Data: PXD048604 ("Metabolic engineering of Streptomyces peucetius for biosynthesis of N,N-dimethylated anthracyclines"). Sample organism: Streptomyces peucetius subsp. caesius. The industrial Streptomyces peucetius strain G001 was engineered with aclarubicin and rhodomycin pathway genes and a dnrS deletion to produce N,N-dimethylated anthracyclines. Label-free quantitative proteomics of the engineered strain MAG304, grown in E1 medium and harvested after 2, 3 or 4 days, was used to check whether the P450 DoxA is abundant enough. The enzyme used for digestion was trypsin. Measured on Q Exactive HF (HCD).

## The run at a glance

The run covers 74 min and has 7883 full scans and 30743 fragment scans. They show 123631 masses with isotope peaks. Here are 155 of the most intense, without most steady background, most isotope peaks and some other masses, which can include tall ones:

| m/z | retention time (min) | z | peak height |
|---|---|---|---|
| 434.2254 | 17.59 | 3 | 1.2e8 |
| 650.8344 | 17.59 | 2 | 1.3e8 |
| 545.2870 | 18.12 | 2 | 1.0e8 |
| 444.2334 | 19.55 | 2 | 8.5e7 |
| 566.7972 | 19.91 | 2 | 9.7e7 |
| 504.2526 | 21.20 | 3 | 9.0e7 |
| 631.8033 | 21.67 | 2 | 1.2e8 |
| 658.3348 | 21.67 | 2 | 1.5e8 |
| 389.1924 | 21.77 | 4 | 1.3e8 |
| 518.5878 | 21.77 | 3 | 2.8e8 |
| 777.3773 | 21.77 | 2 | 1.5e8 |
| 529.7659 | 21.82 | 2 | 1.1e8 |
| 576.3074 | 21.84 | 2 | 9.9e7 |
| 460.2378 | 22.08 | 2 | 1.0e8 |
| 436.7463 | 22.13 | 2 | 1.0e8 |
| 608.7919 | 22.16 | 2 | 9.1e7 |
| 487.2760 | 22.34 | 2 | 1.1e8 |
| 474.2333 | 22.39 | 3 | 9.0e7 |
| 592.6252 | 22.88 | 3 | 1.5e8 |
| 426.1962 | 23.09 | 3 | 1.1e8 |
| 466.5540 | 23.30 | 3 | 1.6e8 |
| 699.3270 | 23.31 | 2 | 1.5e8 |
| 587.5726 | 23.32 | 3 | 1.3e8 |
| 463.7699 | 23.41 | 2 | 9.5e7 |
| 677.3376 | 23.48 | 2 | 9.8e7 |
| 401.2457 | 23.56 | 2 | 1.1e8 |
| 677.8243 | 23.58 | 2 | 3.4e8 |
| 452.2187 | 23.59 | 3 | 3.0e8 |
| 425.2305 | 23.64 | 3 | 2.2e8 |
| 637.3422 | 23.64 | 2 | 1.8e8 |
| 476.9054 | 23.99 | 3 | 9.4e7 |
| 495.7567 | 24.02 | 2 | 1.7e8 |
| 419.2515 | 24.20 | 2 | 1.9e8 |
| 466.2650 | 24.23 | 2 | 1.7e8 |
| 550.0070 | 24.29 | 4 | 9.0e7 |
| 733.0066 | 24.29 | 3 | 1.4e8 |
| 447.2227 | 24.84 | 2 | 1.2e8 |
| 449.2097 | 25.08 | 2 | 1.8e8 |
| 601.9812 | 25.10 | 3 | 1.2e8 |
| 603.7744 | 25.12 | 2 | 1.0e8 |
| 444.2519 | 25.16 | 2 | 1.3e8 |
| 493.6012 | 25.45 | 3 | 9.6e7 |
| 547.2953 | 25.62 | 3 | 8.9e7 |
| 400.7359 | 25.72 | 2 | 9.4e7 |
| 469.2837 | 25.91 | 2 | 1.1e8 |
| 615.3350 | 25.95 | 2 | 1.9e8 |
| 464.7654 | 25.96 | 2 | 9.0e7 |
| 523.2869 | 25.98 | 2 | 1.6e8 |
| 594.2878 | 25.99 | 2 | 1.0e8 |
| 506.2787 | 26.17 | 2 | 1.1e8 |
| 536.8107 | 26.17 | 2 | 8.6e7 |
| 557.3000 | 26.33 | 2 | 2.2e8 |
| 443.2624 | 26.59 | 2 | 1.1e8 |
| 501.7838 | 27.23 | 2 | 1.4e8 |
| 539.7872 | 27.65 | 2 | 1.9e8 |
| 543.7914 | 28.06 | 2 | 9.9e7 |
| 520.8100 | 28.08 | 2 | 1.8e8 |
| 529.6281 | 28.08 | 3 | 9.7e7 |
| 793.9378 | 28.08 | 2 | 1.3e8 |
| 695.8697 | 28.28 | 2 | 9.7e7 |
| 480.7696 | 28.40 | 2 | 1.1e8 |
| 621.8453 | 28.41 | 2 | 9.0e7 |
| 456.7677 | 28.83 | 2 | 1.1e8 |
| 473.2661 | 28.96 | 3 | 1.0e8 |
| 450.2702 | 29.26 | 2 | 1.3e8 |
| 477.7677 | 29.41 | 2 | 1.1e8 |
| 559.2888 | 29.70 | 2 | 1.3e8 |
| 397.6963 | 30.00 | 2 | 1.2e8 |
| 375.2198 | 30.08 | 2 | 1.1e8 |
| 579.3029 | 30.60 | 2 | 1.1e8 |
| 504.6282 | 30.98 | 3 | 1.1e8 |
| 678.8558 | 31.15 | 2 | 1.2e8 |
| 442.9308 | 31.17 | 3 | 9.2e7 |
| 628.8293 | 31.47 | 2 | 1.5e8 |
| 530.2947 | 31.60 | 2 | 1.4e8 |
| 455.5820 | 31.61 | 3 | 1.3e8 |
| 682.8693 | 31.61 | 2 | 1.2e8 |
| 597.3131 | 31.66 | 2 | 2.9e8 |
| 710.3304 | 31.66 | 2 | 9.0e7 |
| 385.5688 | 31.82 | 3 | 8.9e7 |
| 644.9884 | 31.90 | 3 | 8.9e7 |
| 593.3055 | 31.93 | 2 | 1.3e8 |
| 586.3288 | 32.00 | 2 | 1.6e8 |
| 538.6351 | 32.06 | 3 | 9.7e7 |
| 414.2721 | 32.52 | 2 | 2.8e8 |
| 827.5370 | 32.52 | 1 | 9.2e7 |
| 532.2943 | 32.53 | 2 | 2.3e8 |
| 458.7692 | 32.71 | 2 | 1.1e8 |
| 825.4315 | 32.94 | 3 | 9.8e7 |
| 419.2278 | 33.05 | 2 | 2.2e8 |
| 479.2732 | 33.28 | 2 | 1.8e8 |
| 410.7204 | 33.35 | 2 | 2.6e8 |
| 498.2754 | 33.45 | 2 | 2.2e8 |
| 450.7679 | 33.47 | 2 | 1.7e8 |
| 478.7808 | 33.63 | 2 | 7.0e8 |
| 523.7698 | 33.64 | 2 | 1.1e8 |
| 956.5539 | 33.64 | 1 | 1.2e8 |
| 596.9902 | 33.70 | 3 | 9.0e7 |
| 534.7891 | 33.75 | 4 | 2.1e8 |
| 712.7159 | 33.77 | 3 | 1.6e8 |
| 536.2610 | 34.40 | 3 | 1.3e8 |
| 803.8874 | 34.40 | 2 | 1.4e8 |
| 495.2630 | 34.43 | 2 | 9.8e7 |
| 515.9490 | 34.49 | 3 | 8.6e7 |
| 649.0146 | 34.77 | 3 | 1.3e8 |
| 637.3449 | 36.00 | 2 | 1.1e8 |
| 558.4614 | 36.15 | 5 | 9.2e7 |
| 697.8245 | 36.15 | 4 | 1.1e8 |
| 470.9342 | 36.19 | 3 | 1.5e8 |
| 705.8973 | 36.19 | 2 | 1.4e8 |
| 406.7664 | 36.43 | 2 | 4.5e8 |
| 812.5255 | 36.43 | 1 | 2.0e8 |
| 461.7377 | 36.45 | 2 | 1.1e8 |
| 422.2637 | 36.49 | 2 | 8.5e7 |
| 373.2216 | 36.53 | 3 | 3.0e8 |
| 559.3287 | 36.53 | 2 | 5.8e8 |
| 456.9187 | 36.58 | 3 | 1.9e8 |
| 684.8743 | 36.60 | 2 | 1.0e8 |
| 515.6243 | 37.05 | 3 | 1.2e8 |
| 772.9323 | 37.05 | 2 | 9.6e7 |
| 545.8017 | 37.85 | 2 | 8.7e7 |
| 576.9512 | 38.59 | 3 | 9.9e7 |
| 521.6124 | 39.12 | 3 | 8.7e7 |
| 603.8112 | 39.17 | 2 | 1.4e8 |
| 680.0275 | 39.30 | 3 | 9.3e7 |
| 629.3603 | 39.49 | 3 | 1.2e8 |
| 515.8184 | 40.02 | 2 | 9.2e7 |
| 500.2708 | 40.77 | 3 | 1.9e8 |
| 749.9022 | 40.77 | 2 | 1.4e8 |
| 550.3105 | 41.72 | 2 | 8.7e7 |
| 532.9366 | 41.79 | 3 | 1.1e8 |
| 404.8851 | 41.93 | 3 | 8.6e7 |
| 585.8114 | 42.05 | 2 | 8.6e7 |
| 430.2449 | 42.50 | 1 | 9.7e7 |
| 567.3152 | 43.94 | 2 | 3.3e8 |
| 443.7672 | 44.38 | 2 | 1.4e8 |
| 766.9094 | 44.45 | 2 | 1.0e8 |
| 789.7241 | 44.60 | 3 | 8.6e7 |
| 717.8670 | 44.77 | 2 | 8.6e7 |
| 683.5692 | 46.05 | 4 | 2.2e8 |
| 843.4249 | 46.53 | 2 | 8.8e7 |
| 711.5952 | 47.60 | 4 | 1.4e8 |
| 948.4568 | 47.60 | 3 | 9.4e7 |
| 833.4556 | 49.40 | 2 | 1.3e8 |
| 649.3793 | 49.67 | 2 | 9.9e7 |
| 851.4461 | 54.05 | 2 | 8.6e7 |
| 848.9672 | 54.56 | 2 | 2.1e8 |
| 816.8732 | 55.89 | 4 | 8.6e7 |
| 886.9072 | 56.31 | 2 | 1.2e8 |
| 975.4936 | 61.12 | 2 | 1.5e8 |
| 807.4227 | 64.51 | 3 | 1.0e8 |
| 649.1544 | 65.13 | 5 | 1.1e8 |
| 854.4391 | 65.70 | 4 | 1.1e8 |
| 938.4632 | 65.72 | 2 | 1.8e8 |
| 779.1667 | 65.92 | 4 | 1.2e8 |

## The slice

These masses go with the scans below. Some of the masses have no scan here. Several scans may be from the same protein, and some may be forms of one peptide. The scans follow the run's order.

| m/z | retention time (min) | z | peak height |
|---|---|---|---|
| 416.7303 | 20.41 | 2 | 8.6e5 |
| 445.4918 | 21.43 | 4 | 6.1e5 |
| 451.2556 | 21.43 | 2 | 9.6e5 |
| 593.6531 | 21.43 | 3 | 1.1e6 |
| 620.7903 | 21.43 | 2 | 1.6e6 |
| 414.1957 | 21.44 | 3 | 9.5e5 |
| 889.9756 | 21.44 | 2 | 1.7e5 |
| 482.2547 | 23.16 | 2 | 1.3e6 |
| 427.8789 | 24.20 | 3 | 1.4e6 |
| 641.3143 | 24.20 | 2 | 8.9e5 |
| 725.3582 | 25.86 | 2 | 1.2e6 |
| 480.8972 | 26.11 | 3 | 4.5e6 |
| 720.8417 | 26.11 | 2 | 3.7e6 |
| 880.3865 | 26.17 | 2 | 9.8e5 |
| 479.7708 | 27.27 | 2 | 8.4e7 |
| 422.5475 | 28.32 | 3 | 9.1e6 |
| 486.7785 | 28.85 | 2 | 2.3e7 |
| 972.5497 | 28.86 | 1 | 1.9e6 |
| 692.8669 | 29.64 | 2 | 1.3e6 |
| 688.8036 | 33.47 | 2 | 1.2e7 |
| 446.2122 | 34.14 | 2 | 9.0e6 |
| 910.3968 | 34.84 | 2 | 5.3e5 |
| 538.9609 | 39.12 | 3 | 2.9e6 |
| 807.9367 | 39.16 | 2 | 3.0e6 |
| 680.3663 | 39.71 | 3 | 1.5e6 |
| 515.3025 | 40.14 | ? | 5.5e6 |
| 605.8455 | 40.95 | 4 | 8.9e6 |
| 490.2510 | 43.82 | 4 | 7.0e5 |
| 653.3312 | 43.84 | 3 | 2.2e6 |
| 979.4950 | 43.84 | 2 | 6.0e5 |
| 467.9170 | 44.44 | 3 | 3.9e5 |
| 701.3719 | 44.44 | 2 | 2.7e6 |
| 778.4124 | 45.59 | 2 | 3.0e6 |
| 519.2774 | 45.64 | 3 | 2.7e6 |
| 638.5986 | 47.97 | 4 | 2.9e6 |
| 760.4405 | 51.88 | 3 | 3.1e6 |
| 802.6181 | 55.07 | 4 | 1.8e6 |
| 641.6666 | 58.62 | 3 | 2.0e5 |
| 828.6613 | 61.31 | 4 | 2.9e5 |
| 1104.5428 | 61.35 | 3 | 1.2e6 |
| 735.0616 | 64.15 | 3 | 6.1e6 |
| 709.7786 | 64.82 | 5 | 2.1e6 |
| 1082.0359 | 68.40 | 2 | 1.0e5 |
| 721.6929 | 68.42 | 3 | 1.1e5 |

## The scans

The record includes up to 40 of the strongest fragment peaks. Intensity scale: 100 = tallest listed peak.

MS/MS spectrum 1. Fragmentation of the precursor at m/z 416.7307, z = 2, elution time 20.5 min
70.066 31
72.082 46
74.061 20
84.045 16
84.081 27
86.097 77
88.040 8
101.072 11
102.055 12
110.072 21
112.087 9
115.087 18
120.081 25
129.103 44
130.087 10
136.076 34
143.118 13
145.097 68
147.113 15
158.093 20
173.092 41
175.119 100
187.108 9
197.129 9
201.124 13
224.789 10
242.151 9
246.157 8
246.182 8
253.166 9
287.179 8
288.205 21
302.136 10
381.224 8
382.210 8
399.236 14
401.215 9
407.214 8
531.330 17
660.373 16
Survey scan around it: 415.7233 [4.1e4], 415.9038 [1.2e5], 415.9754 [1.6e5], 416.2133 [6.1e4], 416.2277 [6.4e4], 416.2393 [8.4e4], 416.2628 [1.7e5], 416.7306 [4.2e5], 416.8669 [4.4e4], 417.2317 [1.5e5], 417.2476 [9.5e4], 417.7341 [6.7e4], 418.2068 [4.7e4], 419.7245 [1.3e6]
Proposed sequence: TAELTAAR
Chance of being right: 0.95
Fragment ions:
y1 175.12
y2 246.16
y5 531.33
y6 660.37
b2 173.09
b3 302.14
y1-17 158.09
y4-17 401.22
a1 74.06
a2 145.10
E-18 immonium 84.05
L/I immonium 86.10
E immonium 102.06
R-17 immonium 112.09

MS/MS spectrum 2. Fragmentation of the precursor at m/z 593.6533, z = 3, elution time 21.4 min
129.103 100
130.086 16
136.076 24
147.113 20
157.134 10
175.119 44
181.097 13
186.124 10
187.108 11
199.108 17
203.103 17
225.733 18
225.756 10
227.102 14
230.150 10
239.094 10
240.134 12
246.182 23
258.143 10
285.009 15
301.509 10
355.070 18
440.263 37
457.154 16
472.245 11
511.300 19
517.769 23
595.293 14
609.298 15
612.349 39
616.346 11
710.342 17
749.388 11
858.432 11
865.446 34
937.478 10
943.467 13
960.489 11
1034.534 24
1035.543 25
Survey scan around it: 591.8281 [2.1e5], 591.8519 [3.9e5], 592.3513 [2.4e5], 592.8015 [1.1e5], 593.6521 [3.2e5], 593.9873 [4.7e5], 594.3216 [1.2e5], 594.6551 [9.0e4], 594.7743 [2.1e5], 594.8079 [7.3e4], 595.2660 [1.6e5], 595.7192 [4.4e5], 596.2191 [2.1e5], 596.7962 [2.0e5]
Proposed sequence: TEKTALTPSTHTAPPAR
Chance of being right: 0.90
From: RidA family protein (OGH68_23425, A0ABY6IAU0)
Fragment ions:
y1 175.12
y4 440.26
y5 511.30
y6 612.35
y9 937.48
y10 1034.53
y10^2 517.77
a2 203.10
y10 isotope 1035.54

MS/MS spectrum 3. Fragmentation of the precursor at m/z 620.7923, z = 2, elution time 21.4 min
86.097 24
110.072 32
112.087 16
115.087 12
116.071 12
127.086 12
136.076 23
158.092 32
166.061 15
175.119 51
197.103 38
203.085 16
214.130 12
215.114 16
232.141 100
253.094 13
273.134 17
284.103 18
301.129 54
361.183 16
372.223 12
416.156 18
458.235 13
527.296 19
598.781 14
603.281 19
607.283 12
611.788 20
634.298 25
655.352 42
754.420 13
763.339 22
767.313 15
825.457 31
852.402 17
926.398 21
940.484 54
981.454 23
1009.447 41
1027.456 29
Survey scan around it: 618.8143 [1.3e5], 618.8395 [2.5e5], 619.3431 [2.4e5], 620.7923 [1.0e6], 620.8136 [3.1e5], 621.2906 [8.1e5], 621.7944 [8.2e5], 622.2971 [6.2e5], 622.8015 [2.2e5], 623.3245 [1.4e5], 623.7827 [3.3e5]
Proposed sequence: GRTYEC[Carbamidomethyl]IEGR
Chance of being right: 0.99
Fragment ions:
y1 175.12
y2 232.14
y3 361.18
y5 634.30
y6 763.34
y7 926.40
y8 1027.46
b2 214.13
b5 607.28
b6 767.31
b8 1009.45
y1-17 158.09
y2-17 215.11
b2-17 197.10
precursor-18^2 611.79
L/I immonium 86.10
R-17 immonium 112.09
Y immonium 136.08

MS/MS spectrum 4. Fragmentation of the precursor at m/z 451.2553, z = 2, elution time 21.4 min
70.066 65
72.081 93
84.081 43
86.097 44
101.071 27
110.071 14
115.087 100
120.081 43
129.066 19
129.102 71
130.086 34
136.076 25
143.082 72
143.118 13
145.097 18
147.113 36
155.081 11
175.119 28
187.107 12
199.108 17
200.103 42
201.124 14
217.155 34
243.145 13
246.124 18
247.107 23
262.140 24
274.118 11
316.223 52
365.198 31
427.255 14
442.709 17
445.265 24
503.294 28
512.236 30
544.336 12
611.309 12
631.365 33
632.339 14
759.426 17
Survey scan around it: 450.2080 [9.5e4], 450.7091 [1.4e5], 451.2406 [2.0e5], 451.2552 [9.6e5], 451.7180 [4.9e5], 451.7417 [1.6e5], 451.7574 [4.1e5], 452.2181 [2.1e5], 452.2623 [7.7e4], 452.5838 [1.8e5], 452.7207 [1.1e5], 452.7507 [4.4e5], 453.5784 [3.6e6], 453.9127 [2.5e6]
Proposed sequence: AAGAARATGR
Chance of being right: 0.30
Fragment ions:
y1 175.12
y6 631.37
y8 759.43
b2 143.08
b3 200.10
a2 115.09

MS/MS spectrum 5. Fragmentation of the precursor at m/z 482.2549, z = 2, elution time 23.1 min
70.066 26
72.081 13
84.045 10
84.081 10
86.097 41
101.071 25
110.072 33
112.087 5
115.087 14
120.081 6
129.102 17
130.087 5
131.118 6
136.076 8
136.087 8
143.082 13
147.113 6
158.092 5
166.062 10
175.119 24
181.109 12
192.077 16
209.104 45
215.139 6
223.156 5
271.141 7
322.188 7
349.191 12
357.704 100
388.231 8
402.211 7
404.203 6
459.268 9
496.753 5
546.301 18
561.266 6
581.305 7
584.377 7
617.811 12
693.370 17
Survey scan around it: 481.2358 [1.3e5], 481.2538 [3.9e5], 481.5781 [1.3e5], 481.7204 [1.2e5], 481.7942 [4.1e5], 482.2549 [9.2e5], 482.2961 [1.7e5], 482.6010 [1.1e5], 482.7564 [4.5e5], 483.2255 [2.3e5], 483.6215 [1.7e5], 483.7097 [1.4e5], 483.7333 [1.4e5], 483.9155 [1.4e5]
Proposed sequence: AAQFSAAAAR
Chance of being right: 0.99
From: Beta-ketoacyl-[acyl-carrier-protein] synthase family protein (OGH68_27410, A0ABY6ICT8)
Fragment ions:
y1 175.12
y4 388.23
y5 459.27
y6 546.30
y7 693.37
b2 143.08
b3 271.14
y1-17 158.09
y8-18^2 402.21
a2 115.09
Q-17 immonium 84.05
Q immonium 101.07
R-17 immonium 112.09
F immonium 120.08

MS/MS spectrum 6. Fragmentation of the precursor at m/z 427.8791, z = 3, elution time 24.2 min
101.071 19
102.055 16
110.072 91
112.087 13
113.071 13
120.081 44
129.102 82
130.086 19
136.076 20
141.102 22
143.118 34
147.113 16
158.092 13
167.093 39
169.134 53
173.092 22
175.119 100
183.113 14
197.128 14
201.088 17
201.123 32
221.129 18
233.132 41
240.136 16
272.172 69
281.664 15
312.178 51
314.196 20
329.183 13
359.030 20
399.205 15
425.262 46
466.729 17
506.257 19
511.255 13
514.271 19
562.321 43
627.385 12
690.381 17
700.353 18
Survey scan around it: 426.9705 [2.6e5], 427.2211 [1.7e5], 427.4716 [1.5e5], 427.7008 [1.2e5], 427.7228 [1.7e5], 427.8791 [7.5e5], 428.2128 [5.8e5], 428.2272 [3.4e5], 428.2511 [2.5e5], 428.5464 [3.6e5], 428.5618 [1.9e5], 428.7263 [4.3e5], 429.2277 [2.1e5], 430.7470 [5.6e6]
Proposed sequence: M[Oxidation]LAEMQHLHR
Chance of being right: 0.95
From: Phenylacetate-CoA oxygenase subunit PaaC (paaC, A0ABY6ILK2)
Fragment ions:
y1 175.12
y2 312.18
y3 425.26
y4 562.32
y4^2 281.66
y5 690.38
y8^2 511.26
y1-17 158.09
y7-18^2 466.73
b2-64 197.13
a2 233.13
Q immonium 101.07
E immonium 102.06
H immonium 110.07
R-17 immonium 112.09

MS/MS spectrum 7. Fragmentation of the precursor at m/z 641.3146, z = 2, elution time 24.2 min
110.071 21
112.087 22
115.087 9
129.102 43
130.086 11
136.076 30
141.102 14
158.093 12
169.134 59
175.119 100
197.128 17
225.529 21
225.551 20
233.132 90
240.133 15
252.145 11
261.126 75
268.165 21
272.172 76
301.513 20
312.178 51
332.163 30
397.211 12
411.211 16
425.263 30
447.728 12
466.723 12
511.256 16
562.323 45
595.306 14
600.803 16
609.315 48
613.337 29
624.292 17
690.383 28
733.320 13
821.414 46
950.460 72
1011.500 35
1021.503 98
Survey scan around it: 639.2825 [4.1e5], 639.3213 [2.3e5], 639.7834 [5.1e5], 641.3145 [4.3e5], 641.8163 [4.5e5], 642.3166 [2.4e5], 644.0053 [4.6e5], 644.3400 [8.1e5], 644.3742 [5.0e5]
The same neutral mass as scan 6, at another charge and at about the same time. Shared peaks include that scan's y1, y2, y3, y4, y5 and y8^2.
Proposed sequence: M[Oxidation]LAEMQHLHR
Chance of being right: 0.99
From: Phenylacetate-CoA oxygenase subunit PaaC (paaC, A0ABY6ILK2)
Fragment ions:
y1 175.12
y2 312.18
y3 425.26
y4 562.32
y5 690.38
y6 821.41
y6^2 411.21
y7 950.46
y8 1021.50
y8^2 511.26
b2 261.13
b3 332.16
y1-17 158.09
y7-18^2 466.72
b2-64 197.13
b3-64 268.17
b4-64 397.21
a2 233.13
precursor-64^2 609.32
H immonium 110.07
R-17 immonium 112.09

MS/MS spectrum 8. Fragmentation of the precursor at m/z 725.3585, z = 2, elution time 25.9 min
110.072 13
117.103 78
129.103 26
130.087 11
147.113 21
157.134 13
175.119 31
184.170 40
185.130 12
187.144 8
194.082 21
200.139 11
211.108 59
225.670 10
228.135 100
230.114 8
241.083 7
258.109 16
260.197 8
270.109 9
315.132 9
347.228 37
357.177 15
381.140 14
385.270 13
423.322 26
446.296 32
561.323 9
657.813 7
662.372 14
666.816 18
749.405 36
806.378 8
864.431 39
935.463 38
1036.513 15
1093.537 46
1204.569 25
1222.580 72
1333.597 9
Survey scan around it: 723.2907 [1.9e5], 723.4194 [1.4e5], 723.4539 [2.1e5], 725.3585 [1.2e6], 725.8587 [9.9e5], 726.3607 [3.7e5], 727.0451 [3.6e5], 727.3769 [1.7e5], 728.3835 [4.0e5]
Proposed sequence: VQEGTADSTDVSIK
Chance of being right: 0.99
Fragment ions:
y1 147.11
y2 260.20
y3 347.23
y4 446.30
y5 561.32
y6 662.37
y7 749.41
y8 864.43
y9 935.46
y10 1036.51
y11 1093.54
y12 1222.58
b2 228.14
b3 357.18
y1-18 129.10
y1-17 130.09
y12-18 1204.57
y13-17 1333.60
y13-18^2 666.82
b2-17 211.11
a2 200.14
internal GTA 230.11
internal QE 258.11
internal QEG 315.13

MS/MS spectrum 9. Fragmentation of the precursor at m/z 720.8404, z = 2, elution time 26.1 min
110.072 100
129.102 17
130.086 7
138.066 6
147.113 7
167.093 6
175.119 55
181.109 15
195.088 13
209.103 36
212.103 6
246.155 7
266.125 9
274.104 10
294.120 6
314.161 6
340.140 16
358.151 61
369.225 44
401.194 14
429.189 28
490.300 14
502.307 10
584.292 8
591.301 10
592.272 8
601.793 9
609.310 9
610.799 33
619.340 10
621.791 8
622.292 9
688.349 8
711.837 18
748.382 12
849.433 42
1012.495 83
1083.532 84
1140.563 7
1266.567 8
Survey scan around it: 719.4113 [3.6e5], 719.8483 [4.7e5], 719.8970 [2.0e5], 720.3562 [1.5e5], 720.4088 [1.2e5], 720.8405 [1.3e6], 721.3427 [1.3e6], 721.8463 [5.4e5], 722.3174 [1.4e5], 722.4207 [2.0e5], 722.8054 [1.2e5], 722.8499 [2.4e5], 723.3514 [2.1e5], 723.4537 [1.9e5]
Proposed sequence: YGHAYTEETLTR
Chance of being right: 0.99
Fragment ions:
y1 175.12
y4 490.30
y5 619.34
y6 748.38
y7 849.43
y8 1012.50
y9 1083.53
y10^2 610.80
b3 358.15
b4 429.19
b11 1266.57
y10-18^2 601.79
b3-18 340.14
a4 401.19
precursor-18^2 711.84
internal GH-28 167.09
internal HA-28 181.11
internal GH 195.09
internal HA 209.10
internal GHA 266.13
H immonium 110.07

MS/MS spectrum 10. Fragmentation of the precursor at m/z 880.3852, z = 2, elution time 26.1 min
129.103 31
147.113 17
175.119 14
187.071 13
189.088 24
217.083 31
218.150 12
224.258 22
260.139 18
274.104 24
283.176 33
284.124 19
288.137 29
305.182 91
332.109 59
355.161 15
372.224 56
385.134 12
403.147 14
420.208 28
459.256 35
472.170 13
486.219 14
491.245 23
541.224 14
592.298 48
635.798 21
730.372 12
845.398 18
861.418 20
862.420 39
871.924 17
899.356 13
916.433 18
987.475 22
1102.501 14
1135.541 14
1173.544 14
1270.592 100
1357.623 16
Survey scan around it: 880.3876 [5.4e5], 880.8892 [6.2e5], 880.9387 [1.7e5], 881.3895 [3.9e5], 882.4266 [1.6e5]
Proposed sequence: SEDASPADAADAAESPGKA
Chance of being right: 0.99
Fragment ions:
y2 218.15
y4 372.22
y5 459.26
y8 730.37
y9 845.40
y10 916.43
y11 987.48
y12 1102.50
y13 1173.54
y14 1270.59
y14^2 635.80
y15 1357.62
b2 217.08
b3 332.11
b4 403.15
b4-18 385.13
b5-18 472.17
a2 189.09
internal DA 187.07
internal DAS 274.10
internal PGK 283.18
internal PAD 284.12
internal PADA 355.16
internal PADAAD 541.22

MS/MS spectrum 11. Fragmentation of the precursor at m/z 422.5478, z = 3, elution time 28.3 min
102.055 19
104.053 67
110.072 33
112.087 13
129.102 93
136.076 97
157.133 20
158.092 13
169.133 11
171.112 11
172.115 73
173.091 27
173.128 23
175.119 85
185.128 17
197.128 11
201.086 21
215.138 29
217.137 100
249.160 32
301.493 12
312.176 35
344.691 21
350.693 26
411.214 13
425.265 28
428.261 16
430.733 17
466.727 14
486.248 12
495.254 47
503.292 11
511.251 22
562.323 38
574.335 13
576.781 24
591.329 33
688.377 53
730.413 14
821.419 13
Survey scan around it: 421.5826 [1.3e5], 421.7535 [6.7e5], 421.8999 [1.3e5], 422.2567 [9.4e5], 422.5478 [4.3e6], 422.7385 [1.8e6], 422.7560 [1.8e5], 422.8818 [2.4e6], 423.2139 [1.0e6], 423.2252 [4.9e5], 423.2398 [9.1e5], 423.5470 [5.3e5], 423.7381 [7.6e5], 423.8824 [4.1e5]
Against scan 7, this peptide measures about 15.99 Da lighter. The peaks in common include scan 7's y1, y2, y3, y4, y6, y6^2 and y8^2.
Proposed sequence: MLAEMQHLHR
Chance of being right: 0.99
From: Phenylacetate-CoA oxygenase subunit PaaC (paaC, A0ABY6ILK2)
Fragment ions:
y1 175.12
y2 312.18
y3 425.27
y4 562.32
y6 821.42
y6^2 411.21
y8^2 511.25
y1-17 158.09
y7-18^2 466.73
a2 217.14
E immonium 102.06
M immonium 104.05
H immonium 110.07
R-17 immonium 112.09

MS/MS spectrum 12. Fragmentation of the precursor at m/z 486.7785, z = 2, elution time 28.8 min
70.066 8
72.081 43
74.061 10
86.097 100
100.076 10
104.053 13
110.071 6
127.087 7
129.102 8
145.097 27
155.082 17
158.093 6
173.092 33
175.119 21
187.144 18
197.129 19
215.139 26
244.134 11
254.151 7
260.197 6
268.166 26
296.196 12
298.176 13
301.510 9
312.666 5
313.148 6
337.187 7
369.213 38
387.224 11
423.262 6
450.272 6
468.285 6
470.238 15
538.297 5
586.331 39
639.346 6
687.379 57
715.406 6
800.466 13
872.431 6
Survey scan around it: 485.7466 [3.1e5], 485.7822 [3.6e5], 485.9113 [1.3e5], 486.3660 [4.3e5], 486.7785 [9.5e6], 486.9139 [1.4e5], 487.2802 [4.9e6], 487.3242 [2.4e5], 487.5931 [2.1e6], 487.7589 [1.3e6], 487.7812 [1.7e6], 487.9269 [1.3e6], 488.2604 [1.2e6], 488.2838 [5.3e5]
Proposed sequence: ATLTVPSGAR
Chance of being right: 0.99
From: Phenylacetate-CoA oxygenase subunit PaaC (paaC, A0ABY6ILK2)
Fragment ions:
y1 175.12
y5^2 244.13
y6 586.33
y7 687.38
y8 800.47
b2 173.09
b4 387.22
y1-17 158.09
y5-17 470.24
b2-18 155.08
b3-18 268.17
b4-18 369.21
b5-18 468.29
a2 145.10
internal TL-28 187.14
internal VP 197.13
internal TL 215.14
internal TVP 298.18
P immonium 70.07
V immonium 72.08
T immonium 74.06
L/I immonium 86.10

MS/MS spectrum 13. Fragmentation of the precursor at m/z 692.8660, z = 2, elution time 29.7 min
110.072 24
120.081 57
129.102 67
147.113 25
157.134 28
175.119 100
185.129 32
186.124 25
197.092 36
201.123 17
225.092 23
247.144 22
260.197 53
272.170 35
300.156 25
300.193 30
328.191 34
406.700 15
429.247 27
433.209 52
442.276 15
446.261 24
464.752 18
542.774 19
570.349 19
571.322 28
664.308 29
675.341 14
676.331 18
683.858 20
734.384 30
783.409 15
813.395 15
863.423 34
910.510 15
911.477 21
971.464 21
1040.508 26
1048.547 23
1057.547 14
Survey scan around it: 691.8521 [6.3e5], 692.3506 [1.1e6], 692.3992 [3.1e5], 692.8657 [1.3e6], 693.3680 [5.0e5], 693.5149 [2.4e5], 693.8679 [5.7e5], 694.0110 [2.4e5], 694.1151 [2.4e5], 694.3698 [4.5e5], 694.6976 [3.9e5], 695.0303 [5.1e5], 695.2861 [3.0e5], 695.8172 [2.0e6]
Proposed sequence: [Acetyl]-TAIEQTEAARPR
Chance of being right: 0.90
From: TetR/AcrR family transcriptional regulator (OGH68_24145, A0ABY6IBK4)
Fragment ions:
y1 175.12
y2 272.17
y5 570.35
y8^2 464.75
y9 1057.55
b3 328.19
y7-17 783.41
y8-17 911.48
y9-17 1040.51
b2-18 197.09
a3 300.19
precursor-18^2 683.86

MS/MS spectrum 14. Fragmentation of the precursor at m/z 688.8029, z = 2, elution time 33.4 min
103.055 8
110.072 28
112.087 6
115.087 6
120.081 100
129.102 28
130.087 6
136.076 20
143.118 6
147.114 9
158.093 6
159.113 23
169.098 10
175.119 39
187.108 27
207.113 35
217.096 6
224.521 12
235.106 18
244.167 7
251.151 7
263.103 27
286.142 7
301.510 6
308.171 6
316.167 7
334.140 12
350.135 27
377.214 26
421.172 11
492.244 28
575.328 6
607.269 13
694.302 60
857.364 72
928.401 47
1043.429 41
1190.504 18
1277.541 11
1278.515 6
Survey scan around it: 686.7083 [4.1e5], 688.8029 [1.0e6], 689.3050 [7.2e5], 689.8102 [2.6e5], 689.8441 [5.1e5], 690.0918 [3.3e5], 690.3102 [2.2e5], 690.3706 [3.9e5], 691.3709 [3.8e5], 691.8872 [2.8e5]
Proposed sequence: VSFDAYSDDTTR
Chance of being right: 0.99
Fragment ions:
y1 175.12
y3 377.21
y4 492.24
y5 607.27
y6 694.30
y7 857.36
y8 928.40
y9 1043.43
y10 1190.50
y11 1277.54
b2 187.11
y1-17 158.09
b2-18 169.10
b3-18 316.17
a2 159.11
internal SF-28 207.11
internal SF-18 217.10
internal SF 235.11
internal FD 263.10
internal FDA 334.14
internal SFD 350.14
internal SFDA 421.17
R-17 immonium 112.09
F immonium 120.08
Y immonium 136.08

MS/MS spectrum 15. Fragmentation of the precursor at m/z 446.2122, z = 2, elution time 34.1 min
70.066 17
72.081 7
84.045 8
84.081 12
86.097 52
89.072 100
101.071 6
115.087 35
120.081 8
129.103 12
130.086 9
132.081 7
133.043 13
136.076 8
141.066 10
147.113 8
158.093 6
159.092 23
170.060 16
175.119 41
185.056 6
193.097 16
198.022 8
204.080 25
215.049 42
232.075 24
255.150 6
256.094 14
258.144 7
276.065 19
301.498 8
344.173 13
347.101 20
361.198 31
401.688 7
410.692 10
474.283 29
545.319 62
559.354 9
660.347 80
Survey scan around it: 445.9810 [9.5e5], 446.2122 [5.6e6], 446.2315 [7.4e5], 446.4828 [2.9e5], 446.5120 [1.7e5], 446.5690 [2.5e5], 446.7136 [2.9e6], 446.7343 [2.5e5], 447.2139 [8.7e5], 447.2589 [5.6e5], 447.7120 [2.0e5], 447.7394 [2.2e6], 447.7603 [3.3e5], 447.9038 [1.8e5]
Proposed sequence: AC[Carbamidomethyl]DALWR
Chance of being right: 0.99
From: Phenylacetate-CoA oxygenase subunit PaaC (paaC, A0ABY6ILK2)
Fragment ions:
y1 175.12
y2 361.20
y3 474.28
y4 545.32
y5 660.35
y6^2 410.69
b2 232.08
b3 347.10
y1-17 158.09
y2-17 344.17
y6-18^2 401.69
a2 204.08
internal C[Carbamidomethyl]D 276.07
L/I immonium 86.10
C(cam) immonium 133.04
W immonium 159.09

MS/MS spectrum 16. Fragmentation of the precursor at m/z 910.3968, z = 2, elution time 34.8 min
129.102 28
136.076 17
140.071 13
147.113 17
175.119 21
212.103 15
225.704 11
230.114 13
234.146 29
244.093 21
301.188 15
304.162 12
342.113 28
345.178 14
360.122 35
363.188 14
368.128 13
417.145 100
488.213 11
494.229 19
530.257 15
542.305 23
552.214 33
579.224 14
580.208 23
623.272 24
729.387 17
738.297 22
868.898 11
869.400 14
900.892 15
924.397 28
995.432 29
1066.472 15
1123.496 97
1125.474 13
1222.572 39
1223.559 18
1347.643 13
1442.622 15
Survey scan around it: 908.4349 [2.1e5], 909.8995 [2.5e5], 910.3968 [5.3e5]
Proposed sequence: QTM[Oxidation]GYVGAASVDEMESK with an M+1 precursor
Chance of being right: 0.90
Fragment ions:
y1 147.11
y2 234.15
y3 363.19
y4 494.23
y5 623.27
y6 738.30
y8 924.40
y9 995.43
y10 1066.47
y11 1123.50
y12 1222.57
b2 230.11
y1-18 129.10
y3-18 345.18
b2-18 212.10
b3-17 360.12
b4-17 417.15
b5-18 579.22
b5-17 580.21
precursor-18^2 900.89
internal M[Oxidation]GY 368.13
Y immonium 136.08

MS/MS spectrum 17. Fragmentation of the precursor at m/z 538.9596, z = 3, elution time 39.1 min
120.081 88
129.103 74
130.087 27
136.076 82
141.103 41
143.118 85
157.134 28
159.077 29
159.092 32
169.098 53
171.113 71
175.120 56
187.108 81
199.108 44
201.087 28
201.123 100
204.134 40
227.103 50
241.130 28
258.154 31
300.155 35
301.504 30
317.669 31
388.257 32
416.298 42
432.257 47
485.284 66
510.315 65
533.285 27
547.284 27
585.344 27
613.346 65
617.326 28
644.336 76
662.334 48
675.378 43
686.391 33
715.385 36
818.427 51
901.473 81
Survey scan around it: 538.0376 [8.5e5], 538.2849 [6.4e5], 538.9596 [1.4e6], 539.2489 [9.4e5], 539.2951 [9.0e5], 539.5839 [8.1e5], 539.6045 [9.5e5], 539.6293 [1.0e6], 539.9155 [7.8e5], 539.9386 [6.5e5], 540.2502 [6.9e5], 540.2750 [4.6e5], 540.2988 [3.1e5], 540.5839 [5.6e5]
Proposed sequence: TRLNQTPEWTALGK
Chance of being right: 0.99
Fragment ions:
y2 204.13
y4 388.26
y6 675.38
y8 901.47
b2 258.15
b4 485.28
b5 613.35
y1-18 129.10
y1-17 130.09
y2-17 187.11
b2-17 241.13
a5 585.34
precursor-17^3 533.29
W immonium 159.09

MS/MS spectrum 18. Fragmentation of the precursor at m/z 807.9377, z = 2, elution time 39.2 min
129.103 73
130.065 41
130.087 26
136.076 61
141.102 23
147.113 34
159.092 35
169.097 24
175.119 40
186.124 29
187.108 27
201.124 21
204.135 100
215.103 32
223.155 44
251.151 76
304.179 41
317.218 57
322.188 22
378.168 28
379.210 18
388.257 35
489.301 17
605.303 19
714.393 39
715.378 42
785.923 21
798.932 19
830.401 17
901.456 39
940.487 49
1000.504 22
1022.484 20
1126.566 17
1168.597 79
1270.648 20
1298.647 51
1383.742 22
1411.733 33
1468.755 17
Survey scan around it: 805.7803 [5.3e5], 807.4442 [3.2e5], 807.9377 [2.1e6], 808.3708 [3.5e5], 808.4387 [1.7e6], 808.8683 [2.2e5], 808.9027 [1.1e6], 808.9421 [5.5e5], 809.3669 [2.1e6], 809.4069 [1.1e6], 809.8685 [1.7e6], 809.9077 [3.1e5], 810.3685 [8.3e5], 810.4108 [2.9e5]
Proposed sequence: TRLNQTPEWTALGK
Chance of being right: 0.99
Fragment ions:
y1 147.11
y2 204.14
y3 317.22
y4 388.26
y5 489.30
b6 714.39
b8 940.49
b9 1126.57
b11 1298.65
b12 1411.73
b13 1468.76
y1-18 129.10
y1-17 130.09
y2-18 186.12
y2-17 187.11
b10-18^2 605.30
a11 1270.65
a12 1383.74
precursor-18^2 798.93
W immonium 159.09

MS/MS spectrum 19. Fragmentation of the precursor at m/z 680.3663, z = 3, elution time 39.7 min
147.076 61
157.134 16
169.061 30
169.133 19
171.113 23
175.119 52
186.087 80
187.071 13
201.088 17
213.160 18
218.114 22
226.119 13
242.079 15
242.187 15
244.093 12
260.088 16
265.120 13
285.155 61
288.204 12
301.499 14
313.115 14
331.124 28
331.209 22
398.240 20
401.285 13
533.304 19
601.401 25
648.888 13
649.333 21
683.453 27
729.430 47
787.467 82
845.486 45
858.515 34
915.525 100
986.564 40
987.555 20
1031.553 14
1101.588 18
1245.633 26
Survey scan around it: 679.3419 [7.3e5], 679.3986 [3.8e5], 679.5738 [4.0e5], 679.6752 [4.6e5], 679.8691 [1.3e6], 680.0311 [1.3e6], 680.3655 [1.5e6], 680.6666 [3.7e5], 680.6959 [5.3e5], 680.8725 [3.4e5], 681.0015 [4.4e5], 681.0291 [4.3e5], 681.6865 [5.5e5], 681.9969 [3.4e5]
Proposed sequence: unidentified

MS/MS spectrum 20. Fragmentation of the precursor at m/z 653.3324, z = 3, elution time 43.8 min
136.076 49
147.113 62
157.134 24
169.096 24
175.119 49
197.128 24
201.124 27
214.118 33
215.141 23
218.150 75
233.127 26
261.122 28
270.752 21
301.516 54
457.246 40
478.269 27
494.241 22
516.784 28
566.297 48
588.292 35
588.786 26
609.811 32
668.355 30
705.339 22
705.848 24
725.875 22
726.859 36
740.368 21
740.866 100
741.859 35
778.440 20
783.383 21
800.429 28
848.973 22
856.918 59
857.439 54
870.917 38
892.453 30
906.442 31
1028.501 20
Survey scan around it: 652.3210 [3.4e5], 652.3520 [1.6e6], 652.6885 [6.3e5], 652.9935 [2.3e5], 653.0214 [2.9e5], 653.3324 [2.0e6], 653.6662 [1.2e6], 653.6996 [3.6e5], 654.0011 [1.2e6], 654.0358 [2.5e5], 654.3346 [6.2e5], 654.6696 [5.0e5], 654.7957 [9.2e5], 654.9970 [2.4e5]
Proposed sequence: FDDRVTGRLDSFAPYAK
Chance of being right: 0.90
Fragment ions:
y1 147.11
y2 218.15
y4 478.27
b10^2 588.29
b12^2 705.34
b13^2 740.87
b15^2 870.92
b16^2 906.44
y2-17 201.12
Y immonium 136.08

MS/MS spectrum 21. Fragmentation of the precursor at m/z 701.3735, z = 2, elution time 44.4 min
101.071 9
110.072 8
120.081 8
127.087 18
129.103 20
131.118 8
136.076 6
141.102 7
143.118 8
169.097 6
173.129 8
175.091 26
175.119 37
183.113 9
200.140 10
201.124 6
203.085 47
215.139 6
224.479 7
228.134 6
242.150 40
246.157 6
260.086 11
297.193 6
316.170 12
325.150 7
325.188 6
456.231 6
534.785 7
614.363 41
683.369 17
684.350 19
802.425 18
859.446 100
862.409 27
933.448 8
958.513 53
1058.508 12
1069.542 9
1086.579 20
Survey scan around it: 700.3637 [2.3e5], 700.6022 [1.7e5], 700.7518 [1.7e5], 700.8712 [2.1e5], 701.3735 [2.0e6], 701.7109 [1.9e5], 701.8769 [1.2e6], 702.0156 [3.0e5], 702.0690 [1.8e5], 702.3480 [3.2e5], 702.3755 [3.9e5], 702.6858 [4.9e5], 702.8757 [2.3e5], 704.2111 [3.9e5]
Proposed sequence: AMIQVGGMPVATAR
Chance of being right: 0.99
Fragment ions:
y1 175.12
y2 246.16
y6 614.36
y8 802.43
y9 859.45
y10 958.51
y11 1086.58
b2 203.09
b3 316.17
y11-17 1069.54
y11-18^2 534.79
a2 175.09
internal QV-28 200.14
internal QV 228.13
internal IQ 242.15
Q immonium 101.07

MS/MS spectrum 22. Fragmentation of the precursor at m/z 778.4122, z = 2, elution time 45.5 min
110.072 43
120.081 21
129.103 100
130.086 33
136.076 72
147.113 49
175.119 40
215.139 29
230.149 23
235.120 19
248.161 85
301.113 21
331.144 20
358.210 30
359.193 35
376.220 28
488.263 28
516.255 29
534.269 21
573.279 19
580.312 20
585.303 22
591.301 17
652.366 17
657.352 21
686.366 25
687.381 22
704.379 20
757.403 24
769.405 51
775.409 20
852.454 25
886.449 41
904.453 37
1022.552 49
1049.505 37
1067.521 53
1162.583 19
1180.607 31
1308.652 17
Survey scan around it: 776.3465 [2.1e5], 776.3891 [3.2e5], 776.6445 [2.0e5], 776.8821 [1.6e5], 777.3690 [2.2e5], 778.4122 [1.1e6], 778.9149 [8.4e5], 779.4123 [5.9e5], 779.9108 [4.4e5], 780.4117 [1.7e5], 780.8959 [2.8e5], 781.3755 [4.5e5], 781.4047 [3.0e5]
Proposed sequence: ELGPHGLAEYLQTK
Chance of being right: 0.99
Fragment ions:
y1 147.11
y2 248.16
y3 376.22
y5 652.37
y7 852.45
y9 1022.55
y10^2 580.31
y12^2 657.35
b5 534.27
b7 704.38
b8 775.41
b9 904.45
b10 1067.52
b11 1180.61
b12 1308.65
y1-18 129.10
y1-17 130.09
y2-18 230.15
y3-18 358.21
y3-17 359.19
b5-18 516.26
b6-18 573.28
b7-18 686.37
b8-18 757.40
b9-18 886.45
b10-18 1049.51
b11-18 1162.58
a2 215.14
precursor-18^2 769.41
internal PH 235.12
H immonium 110.07
Y immonium 136.08

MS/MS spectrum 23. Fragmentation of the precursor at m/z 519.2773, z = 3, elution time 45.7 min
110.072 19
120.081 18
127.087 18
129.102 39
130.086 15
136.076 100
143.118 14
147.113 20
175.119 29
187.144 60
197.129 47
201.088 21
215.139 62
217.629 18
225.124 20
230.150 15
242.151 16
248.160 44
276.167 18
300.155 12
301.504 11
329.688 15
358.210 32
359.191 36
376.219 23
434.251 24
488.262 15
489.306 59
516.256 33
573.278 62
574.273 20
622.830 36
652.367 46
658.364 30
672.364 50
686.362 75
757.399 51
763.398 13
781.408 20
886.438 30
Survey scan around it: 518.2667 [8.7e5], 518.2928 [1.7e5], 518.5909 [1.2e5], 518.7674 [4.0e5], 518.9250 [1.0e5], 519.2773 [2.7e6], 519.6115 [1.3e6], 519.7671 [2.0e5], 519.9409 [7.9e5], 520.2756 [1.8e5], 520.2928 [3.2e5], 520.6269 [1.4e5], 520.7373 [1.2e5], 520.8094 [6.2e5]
Same neutral mass as scan 22, at another charge and at about the same time. Recurring here: that scan's y1, y2, y3 and y5.
Proposed sequence: ELGPHGLAEYLQTK
Chance of being right: 0.99
Fragment ions:
y1 147.11
y2 248.16
y3 376.22
y4 489.31
y5 652.37
y6 781.41
b3 300.16
y1-18 129.10
y1-17 130.09
y2-18 230.15
y3-18 358.21
y3-17 359.19
y6-18 763.40
b2-18 225.12
b5-18 516.26
b6-18 573.28
b7-18 686.36
b8-18 757.40
b9-18 886.44
a2 215.14
internal AE 201.09
internal LQ 242.15
H immonium 110.07
Y immonium 136.08

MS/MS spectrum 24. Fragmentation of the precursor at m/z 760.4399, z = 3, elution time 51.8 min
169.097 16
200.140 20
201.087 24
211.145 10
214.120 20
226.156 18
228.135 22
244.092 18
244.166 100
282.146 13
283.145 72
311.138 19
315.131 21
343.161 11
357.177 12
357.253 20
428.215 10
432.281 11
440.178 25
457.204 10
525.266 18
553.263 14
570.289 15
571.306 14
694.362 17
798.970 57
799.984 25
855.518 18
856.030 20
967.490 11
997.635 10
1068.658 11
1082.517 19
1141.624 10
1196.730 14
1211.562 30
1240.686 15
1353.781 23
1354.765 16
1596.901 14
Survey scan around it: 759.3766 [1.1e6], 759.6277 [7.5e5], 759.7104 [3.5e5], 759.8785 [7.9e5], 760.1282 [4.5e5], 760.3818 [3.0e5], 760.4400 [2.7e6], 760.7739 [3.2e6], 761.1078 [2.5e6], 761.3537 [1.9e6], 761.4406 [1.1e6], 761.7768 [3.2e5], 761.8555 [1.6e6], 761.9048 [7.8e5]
Proposed sequence: AAAENIIPTTTGAAK[Carbamidomethyl]ATALVLPK
Chance of being right: 0.35
Fragment ions:
y2 244.17
y3 357.25
y9 997.64
y10 1068.66
y12 1196.73
y16 1596.90
y16^2 798.97
y17^2 855.52
b3 214.12
b4 343.16
b5 457.20
b6 570.29
y2-18 226.16
b5-17 440.18
b6-17 553.26
internal NI-28 200.14
internal AE 201.09
internal IP 211.15
internal NI 228.14
internal EN 244.09
internal AEN 315.13
internal ENI 357.18
internal AENI 428.22

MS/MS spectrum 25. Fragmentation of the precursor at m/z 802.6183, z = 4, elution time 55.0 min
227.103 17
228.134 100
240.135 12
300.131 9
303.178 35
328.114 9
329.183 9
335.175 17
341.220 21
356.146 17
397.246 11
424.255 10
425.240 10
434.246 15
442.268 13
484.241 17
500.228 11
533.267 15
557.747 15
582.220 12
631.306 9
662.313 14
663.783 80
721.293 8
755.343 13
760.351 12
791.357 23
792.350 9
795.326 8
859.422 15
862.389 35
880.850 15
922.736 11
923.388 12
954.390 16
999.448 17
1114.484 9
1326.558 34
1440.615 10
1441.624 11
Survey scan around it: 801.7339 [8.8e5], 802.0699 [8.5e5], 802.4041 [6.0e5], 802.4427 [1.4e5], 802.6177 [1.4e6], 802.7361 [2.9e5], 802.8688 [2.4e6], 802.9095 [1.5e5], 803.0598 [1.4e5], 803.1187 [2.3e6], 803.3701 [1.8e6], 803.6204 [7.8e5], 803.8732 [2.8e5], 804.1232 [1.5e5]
Proposed sequence: unassigned

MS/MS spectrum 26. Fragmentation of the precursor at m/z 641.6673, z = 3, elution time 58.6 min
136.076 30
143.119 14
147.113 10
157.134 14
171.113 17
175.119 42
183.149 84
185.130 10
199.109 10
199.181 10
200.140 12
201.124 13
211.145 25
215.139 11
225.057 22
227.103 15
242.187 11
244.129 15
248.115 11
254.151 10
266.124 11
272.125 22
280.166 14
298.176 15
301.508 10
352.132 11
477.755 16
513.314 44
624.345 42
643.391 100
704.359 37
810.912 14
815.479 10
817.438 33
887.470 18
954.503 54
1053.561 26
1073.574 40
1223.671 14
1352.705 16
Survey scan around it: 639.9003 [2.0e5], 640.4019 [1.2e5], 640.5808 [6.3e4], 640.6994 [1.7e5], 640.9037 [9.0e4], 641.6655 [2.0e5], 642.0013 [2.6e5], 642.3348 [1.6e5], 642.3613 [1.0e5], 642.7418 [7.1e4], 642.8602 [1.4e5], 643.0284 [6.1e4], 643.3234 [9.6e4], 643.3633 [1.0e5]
Proposed sequence: none found

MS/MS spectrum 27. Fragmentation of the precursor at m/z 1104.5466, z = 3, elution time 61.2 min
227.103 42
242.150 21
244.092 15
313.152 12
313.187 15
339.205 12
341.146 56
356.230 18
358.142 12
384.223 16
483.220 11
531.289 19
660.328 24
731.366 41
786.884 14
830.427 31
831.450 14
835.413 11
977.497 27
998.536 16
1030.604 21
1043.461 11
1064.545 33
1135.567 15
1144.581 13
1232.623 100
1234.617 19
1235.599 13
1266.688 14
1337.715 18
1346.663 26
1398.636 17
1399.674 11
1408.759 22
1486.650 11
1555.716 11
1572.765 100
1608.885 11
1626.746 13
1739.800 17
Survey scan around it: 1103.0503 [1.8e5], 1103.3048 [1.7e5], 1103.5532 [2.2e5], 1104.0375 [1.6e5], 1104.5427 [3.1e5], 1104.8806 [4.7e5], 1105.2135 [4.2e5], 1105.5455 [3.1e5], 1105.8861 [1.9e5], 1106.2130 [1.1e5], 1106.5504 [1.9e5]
Proposed sequence: AGIAAAEYSAKSDYVELPENPASFVAEQVER
Chance of being right: 0.99
Fragment ions:
y4 531.29
y5 660.33
y6 731.37
y7 830.43
y8 977.50
y9 1064.55
y10 1135.57
y11 1232.62
y12 1346.66
y14 1572.77
y14^2 786.88
b3 242.15
b4 313.19
b5 384.22
b13 1235.60
b14 1398.64
b16 1626.75
y14-17 1555.72
a5 356.23
internal PE 227.10
internal EN 244.09
internal PEN 341.15

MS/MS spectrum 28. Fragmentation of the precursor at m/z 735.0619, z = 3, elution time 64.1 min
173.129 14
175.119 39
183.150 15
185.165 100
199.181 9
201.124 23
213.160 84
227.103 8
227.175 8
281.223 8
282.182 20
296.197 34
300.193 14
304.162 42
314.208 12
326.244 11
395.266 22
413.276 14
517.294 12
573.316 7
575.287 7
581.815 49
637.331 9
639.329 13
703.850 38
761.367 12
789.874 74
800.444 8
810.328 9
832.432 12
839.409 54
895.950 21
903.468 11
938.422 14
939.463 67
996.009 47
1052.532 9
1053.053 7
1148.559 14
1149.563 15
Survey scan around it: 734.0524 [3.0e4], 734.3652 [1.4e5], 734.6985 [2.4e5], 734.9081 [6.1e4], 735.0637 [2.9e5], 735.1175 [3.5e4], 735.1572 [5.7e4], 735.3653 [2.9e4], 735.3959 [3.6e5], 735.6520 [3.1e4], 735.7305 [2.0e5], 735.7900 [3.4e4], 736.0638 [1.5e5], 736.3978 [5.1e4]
Proposed sequence: VLLSLVGDEDELAFLREER
Chance of being right: 0.99
From: Phenylacetate-CoA oxygenase subunit PaaC (paaC, A0ABY6ILK2)
Fragment ions:
y1 175.12
y2 304.16
y8^2 517.29
y9^2 581.82
y10^2 639.33
y11^2 703.85
y12^2 761.37
y13^2 789.87
y14^2 839.41
y15^2 895.95
y16^2 939.46
y17^2 996.01
b2 213.16
b3 326.24
b4 413.28
y6-17 832.43
y7-17 903.47
b4-18 395.27
a2 185.17
internal LS-28 173.13
internal LL-28 199.18
internal LS 201.12
internal LL 227.18
internal SLV-18 282.18
internal LLS-18 296.20
internal SLV 300.19
internal LLS 314.21

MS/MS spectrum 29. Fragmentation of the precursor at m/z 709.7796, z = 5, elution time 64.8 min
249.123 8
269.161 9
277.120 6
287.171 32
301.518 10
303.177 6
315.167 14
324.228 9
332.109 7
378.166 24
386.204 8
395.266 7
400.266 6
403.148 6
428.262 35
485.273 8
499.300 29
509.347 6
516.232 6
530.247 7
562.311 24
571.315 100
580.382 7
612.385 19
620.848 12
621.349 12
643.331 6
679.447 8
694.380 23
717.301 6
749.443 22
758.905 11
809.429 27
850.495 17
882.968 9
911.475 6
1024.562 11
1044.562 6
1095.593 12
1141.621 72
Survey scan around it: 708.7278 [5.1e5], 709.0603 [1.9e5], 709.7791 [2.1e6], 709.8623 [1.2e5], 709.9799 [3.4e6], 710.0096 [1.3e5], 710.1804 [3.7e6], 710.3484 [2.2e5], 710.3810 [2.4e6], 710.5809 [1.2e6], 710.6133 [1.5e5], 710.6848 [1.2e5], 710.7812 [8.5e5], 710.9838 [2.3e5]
Proposed sequence: ASGVASEDIGKPIIAVANSFTEFVPGHTHLAPVGR
Chance of being right: 0.90
Fragment ions:
y4 428.26
y5 499.30
y6 612.39
y7 749.44
y8 850.50
y10 1044.56
y11 1141.62
y11^2 571.32
y12^2 620.85
y13^2 694.38
y14^2 758.91
y15^2 809.43
y16^2 882.97
b4 315.17
b5 386.20
b8 717.30
y9-18^2 485.27
y11-18^2 562.31
a4 287.17
internal FT 249.12
internal EF 277.12
internal PII 324.23
internal SED 332.11
internal FTE 378.17
internal PIIA 395.27
internal ASED 403.15
internal PGHTH 530.25
internal PGHTHL 643.33
y12^2 isotope 621.35

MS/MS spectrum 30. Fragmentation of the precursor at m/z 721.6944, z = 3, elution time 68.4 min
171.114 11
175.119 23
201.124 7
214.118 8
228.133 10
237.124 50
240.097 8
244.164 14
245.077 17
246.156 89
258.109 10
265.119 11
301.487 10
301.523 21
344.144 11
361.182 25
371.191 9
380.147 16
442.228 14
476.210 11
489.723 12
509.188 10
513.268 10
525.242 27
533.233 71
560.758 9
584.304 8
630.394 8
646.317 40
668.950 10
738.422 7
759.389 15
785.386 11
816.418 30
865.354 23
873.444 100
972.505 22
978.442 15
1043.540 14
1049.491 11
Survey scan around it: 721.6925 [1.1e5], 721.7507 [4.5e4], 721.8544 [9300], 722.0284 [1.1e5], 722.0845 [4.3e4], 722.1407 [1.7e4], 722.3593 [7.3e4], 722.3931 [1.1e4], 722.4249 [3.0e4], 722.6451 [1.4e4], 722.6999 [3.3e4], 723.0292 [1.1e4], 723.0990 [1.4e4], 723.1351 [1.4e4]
Proposed sequence: TYDEVAADLAAAVGGLLGDDAR
Chance of being right: 0.99
Fragment ions:
y1 175.12
y2 246.16
y3 361.18
y4 476.21
y5 533.23
y6 646.32
y7 759.39
y8 816.42
y9 873.44
y10 972.51
y11 1043.54
b2 265.12
b3 380.15
b4 509.19
b8 865.35
b9 978.44
b10 1049.49
y11-18^2 513.27
y13-18^2 584.30
a2 237.12
internal VA 171.11
internal AAA 214.12
internal AVG 228.13
internal DE 245.08
internal AAD 258.11
internal DEV 344.14
internal EVAA 371.19

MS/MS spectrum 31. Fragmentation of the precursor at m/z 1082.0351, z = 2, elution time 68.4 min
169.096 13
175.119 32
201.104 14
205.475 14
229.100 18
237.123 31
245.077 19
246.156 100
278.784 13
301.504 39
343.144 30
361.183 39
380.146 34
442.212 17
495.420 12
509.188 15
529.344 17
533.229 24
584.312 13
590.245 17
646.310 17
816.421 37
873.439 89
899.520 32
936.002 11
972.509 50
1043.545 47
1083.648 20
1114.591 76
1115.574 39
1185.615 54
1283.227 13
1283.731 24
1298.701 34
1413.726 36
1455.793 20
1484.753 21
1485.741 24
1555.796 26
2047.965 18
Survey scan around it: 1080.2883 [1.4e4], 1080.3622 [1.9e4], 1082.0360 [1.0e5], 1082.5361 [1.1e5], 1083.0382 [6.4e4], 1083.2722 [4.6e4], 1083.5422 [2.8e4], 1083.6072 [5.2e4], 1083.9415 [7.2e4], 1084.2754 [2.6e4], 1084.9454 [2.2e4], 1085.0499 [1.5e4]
The same neutral mass as scan 30, at another charge and at about the same time. The peaks in common include scan 30's y2, y3, y5, y6, y8, y9, y10 and y11.
Proposed sequence: TYDEVAADLAAAVGGLLGDDAR
Chance of being right: 0.99
Fragment ions:
y1 175.12
y2 246.16
y3 361.18
y5 533.23
y6 646.31
y8 816.42
y9 873.44
y10 972.51
y11 1043.55
y12 1114.59
y13 1185.62
y14 1298.70
y15 1413.73
y16 1484.75
y17 1555.80
b3 380.15
b4 509.19
y13-18^2 584.31
b5-18 590.25
a2 237.12
internal DE 245.08

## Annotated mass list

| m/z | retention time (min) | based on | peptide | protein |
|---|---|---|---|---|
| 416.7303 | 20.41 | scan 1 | TAELTAAR | - |
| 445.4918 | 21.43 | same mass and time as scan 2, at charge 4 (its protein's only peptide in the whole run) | TEKTALTPSTHTAPPAR | RidA family protein (A0ABY6IAU0) (rests on one peptide) |
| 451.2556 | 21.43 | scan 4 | AAGAARATGR (only a guess) | - |
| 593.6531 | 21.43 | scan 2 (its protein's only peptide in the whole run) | TEKTALTPSTHTAPPAR | RidA family protein (A0ABY6IAU0) (rests on one peptide) |
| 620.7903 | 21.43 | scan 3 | GRTYEC[Carbamidomethyl]IEGR | - |
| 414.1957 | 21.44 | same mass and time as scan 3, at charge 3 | GRTYEC[Carbamidomethyl]IEGR | - |
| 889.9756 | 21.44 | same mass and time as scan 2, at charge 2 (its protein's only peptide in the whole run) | TEKTALTPSTHTAPPAR | RidA family protein (A0ABY6IAU0) (rests on one peptide) |
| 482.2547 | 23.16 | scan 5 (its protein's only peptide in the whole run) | AAQFSAAAAR | Beta-ketoacyl-[acyl-carrier-protein] synthase family protein (A0ABY6ICT8) (rests on one peptide) |
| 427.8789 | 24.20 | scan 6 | M[Oxidation]LAEMQHLHR | paaC |
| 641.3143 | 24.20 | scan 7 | M[Oxidation]LAEMQHLHR | paaC |
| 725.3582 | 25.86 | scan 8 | VQEGTADSTDVSIK | - |
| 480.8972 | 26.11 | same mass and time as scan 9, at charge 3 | YGHAYTEETLTR | - |
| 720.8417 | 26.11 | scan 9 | YGHAYTEETLTR | - |
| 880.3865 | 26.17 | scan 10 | SEDASPADAADAAESPGKA | - |
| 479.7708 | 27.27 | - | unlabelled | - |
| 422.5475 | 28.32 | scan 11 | MLAEMQHLHR | paaC |
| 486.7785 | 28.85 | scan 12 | ATLTVPSGAR | paaC |
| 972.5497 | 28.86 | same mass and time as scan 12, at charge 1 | ATLTVPSGAR | paaC |
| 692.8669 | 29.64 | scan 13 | [Acetyl]-TAIEQTEAARPR | TetR/AcrR family transcriptional regulator (A0ABY6IBK4) |
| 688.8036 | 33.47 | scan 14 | VSFDAYSDDTTR | - |
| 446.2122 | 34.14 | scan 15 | AC[Carbamidomethyl]DALWR | paaC |
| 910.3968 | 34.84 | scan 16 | QTM[Oxidation]GYVGAASVDEMESK with an M+1 precursor | - |
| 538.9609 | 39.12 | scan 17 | TRLNQTPEWTALGK | - |
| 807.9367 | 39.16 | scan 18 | TRLNQTPEWTALGK | - |
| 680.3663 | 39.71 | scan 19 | unlabelled | - |
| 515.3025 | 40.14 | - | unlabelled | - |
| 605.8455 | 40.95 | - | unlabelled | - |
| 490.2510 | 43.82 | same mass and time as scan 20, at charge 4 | FDDRVTGRLDSFAPYAK | - |
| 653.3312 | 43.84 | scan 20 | FDDRVTGRLDSFAPYAK | - |
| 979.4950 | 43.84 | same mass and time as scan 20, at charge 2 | FDDRVTGRLDSFAPYAK | - |
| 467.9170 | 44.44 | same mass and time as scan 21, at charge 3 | AMIQVGGMPVATAR | - |
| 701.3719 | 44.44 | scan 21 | AMIQVGGMPVATAR | - |
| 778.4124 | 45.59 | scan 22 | ELGPHGLAEYLQTK | - |
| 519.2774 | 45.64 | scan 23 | ELGPHGLAEYLQTK | - |
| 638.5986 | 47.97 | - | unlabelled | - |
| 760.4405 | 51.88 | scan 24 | AAAENIIPTTTGAAK[Carbamidomethyl]ATALVLPK (only a guess) | - |
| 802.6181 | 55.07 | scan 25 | unlabelled | - |
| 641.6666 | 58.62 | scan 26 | unlabelled | - |
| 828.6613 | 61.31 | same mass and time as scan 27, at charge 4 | AGIAAAEYSAKSDYVELPENPASFVAEQVER | - |
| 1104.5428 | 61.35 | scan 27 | AGIAAAEYSAKSDYVELPENPASFVAEQVER | - |
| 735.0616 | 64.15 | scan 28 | VLLSLVGDEDELAFLREER | paaC |
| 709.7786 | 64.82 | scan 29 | ASGVASEDIGKPIIAVANSFTEFVPGHTHLAPVGR | - |
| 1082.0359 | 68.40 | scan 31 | TYDEVAADLAAAVGGLLGDDAR | - |
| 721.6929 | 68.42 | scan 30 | TYDEVAADLAAAVGGLLGDDAR | - |

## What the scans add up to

- Scans 6, 7, 11, 12, 15 and 28: 4 peptides of Phenylacetate-CoA oxygenase subunit PaaC (paaC, A0ABY6ILK2). These scans cover residues 49-67, 149-155, 189-198 and 219-228 of its 235 residues.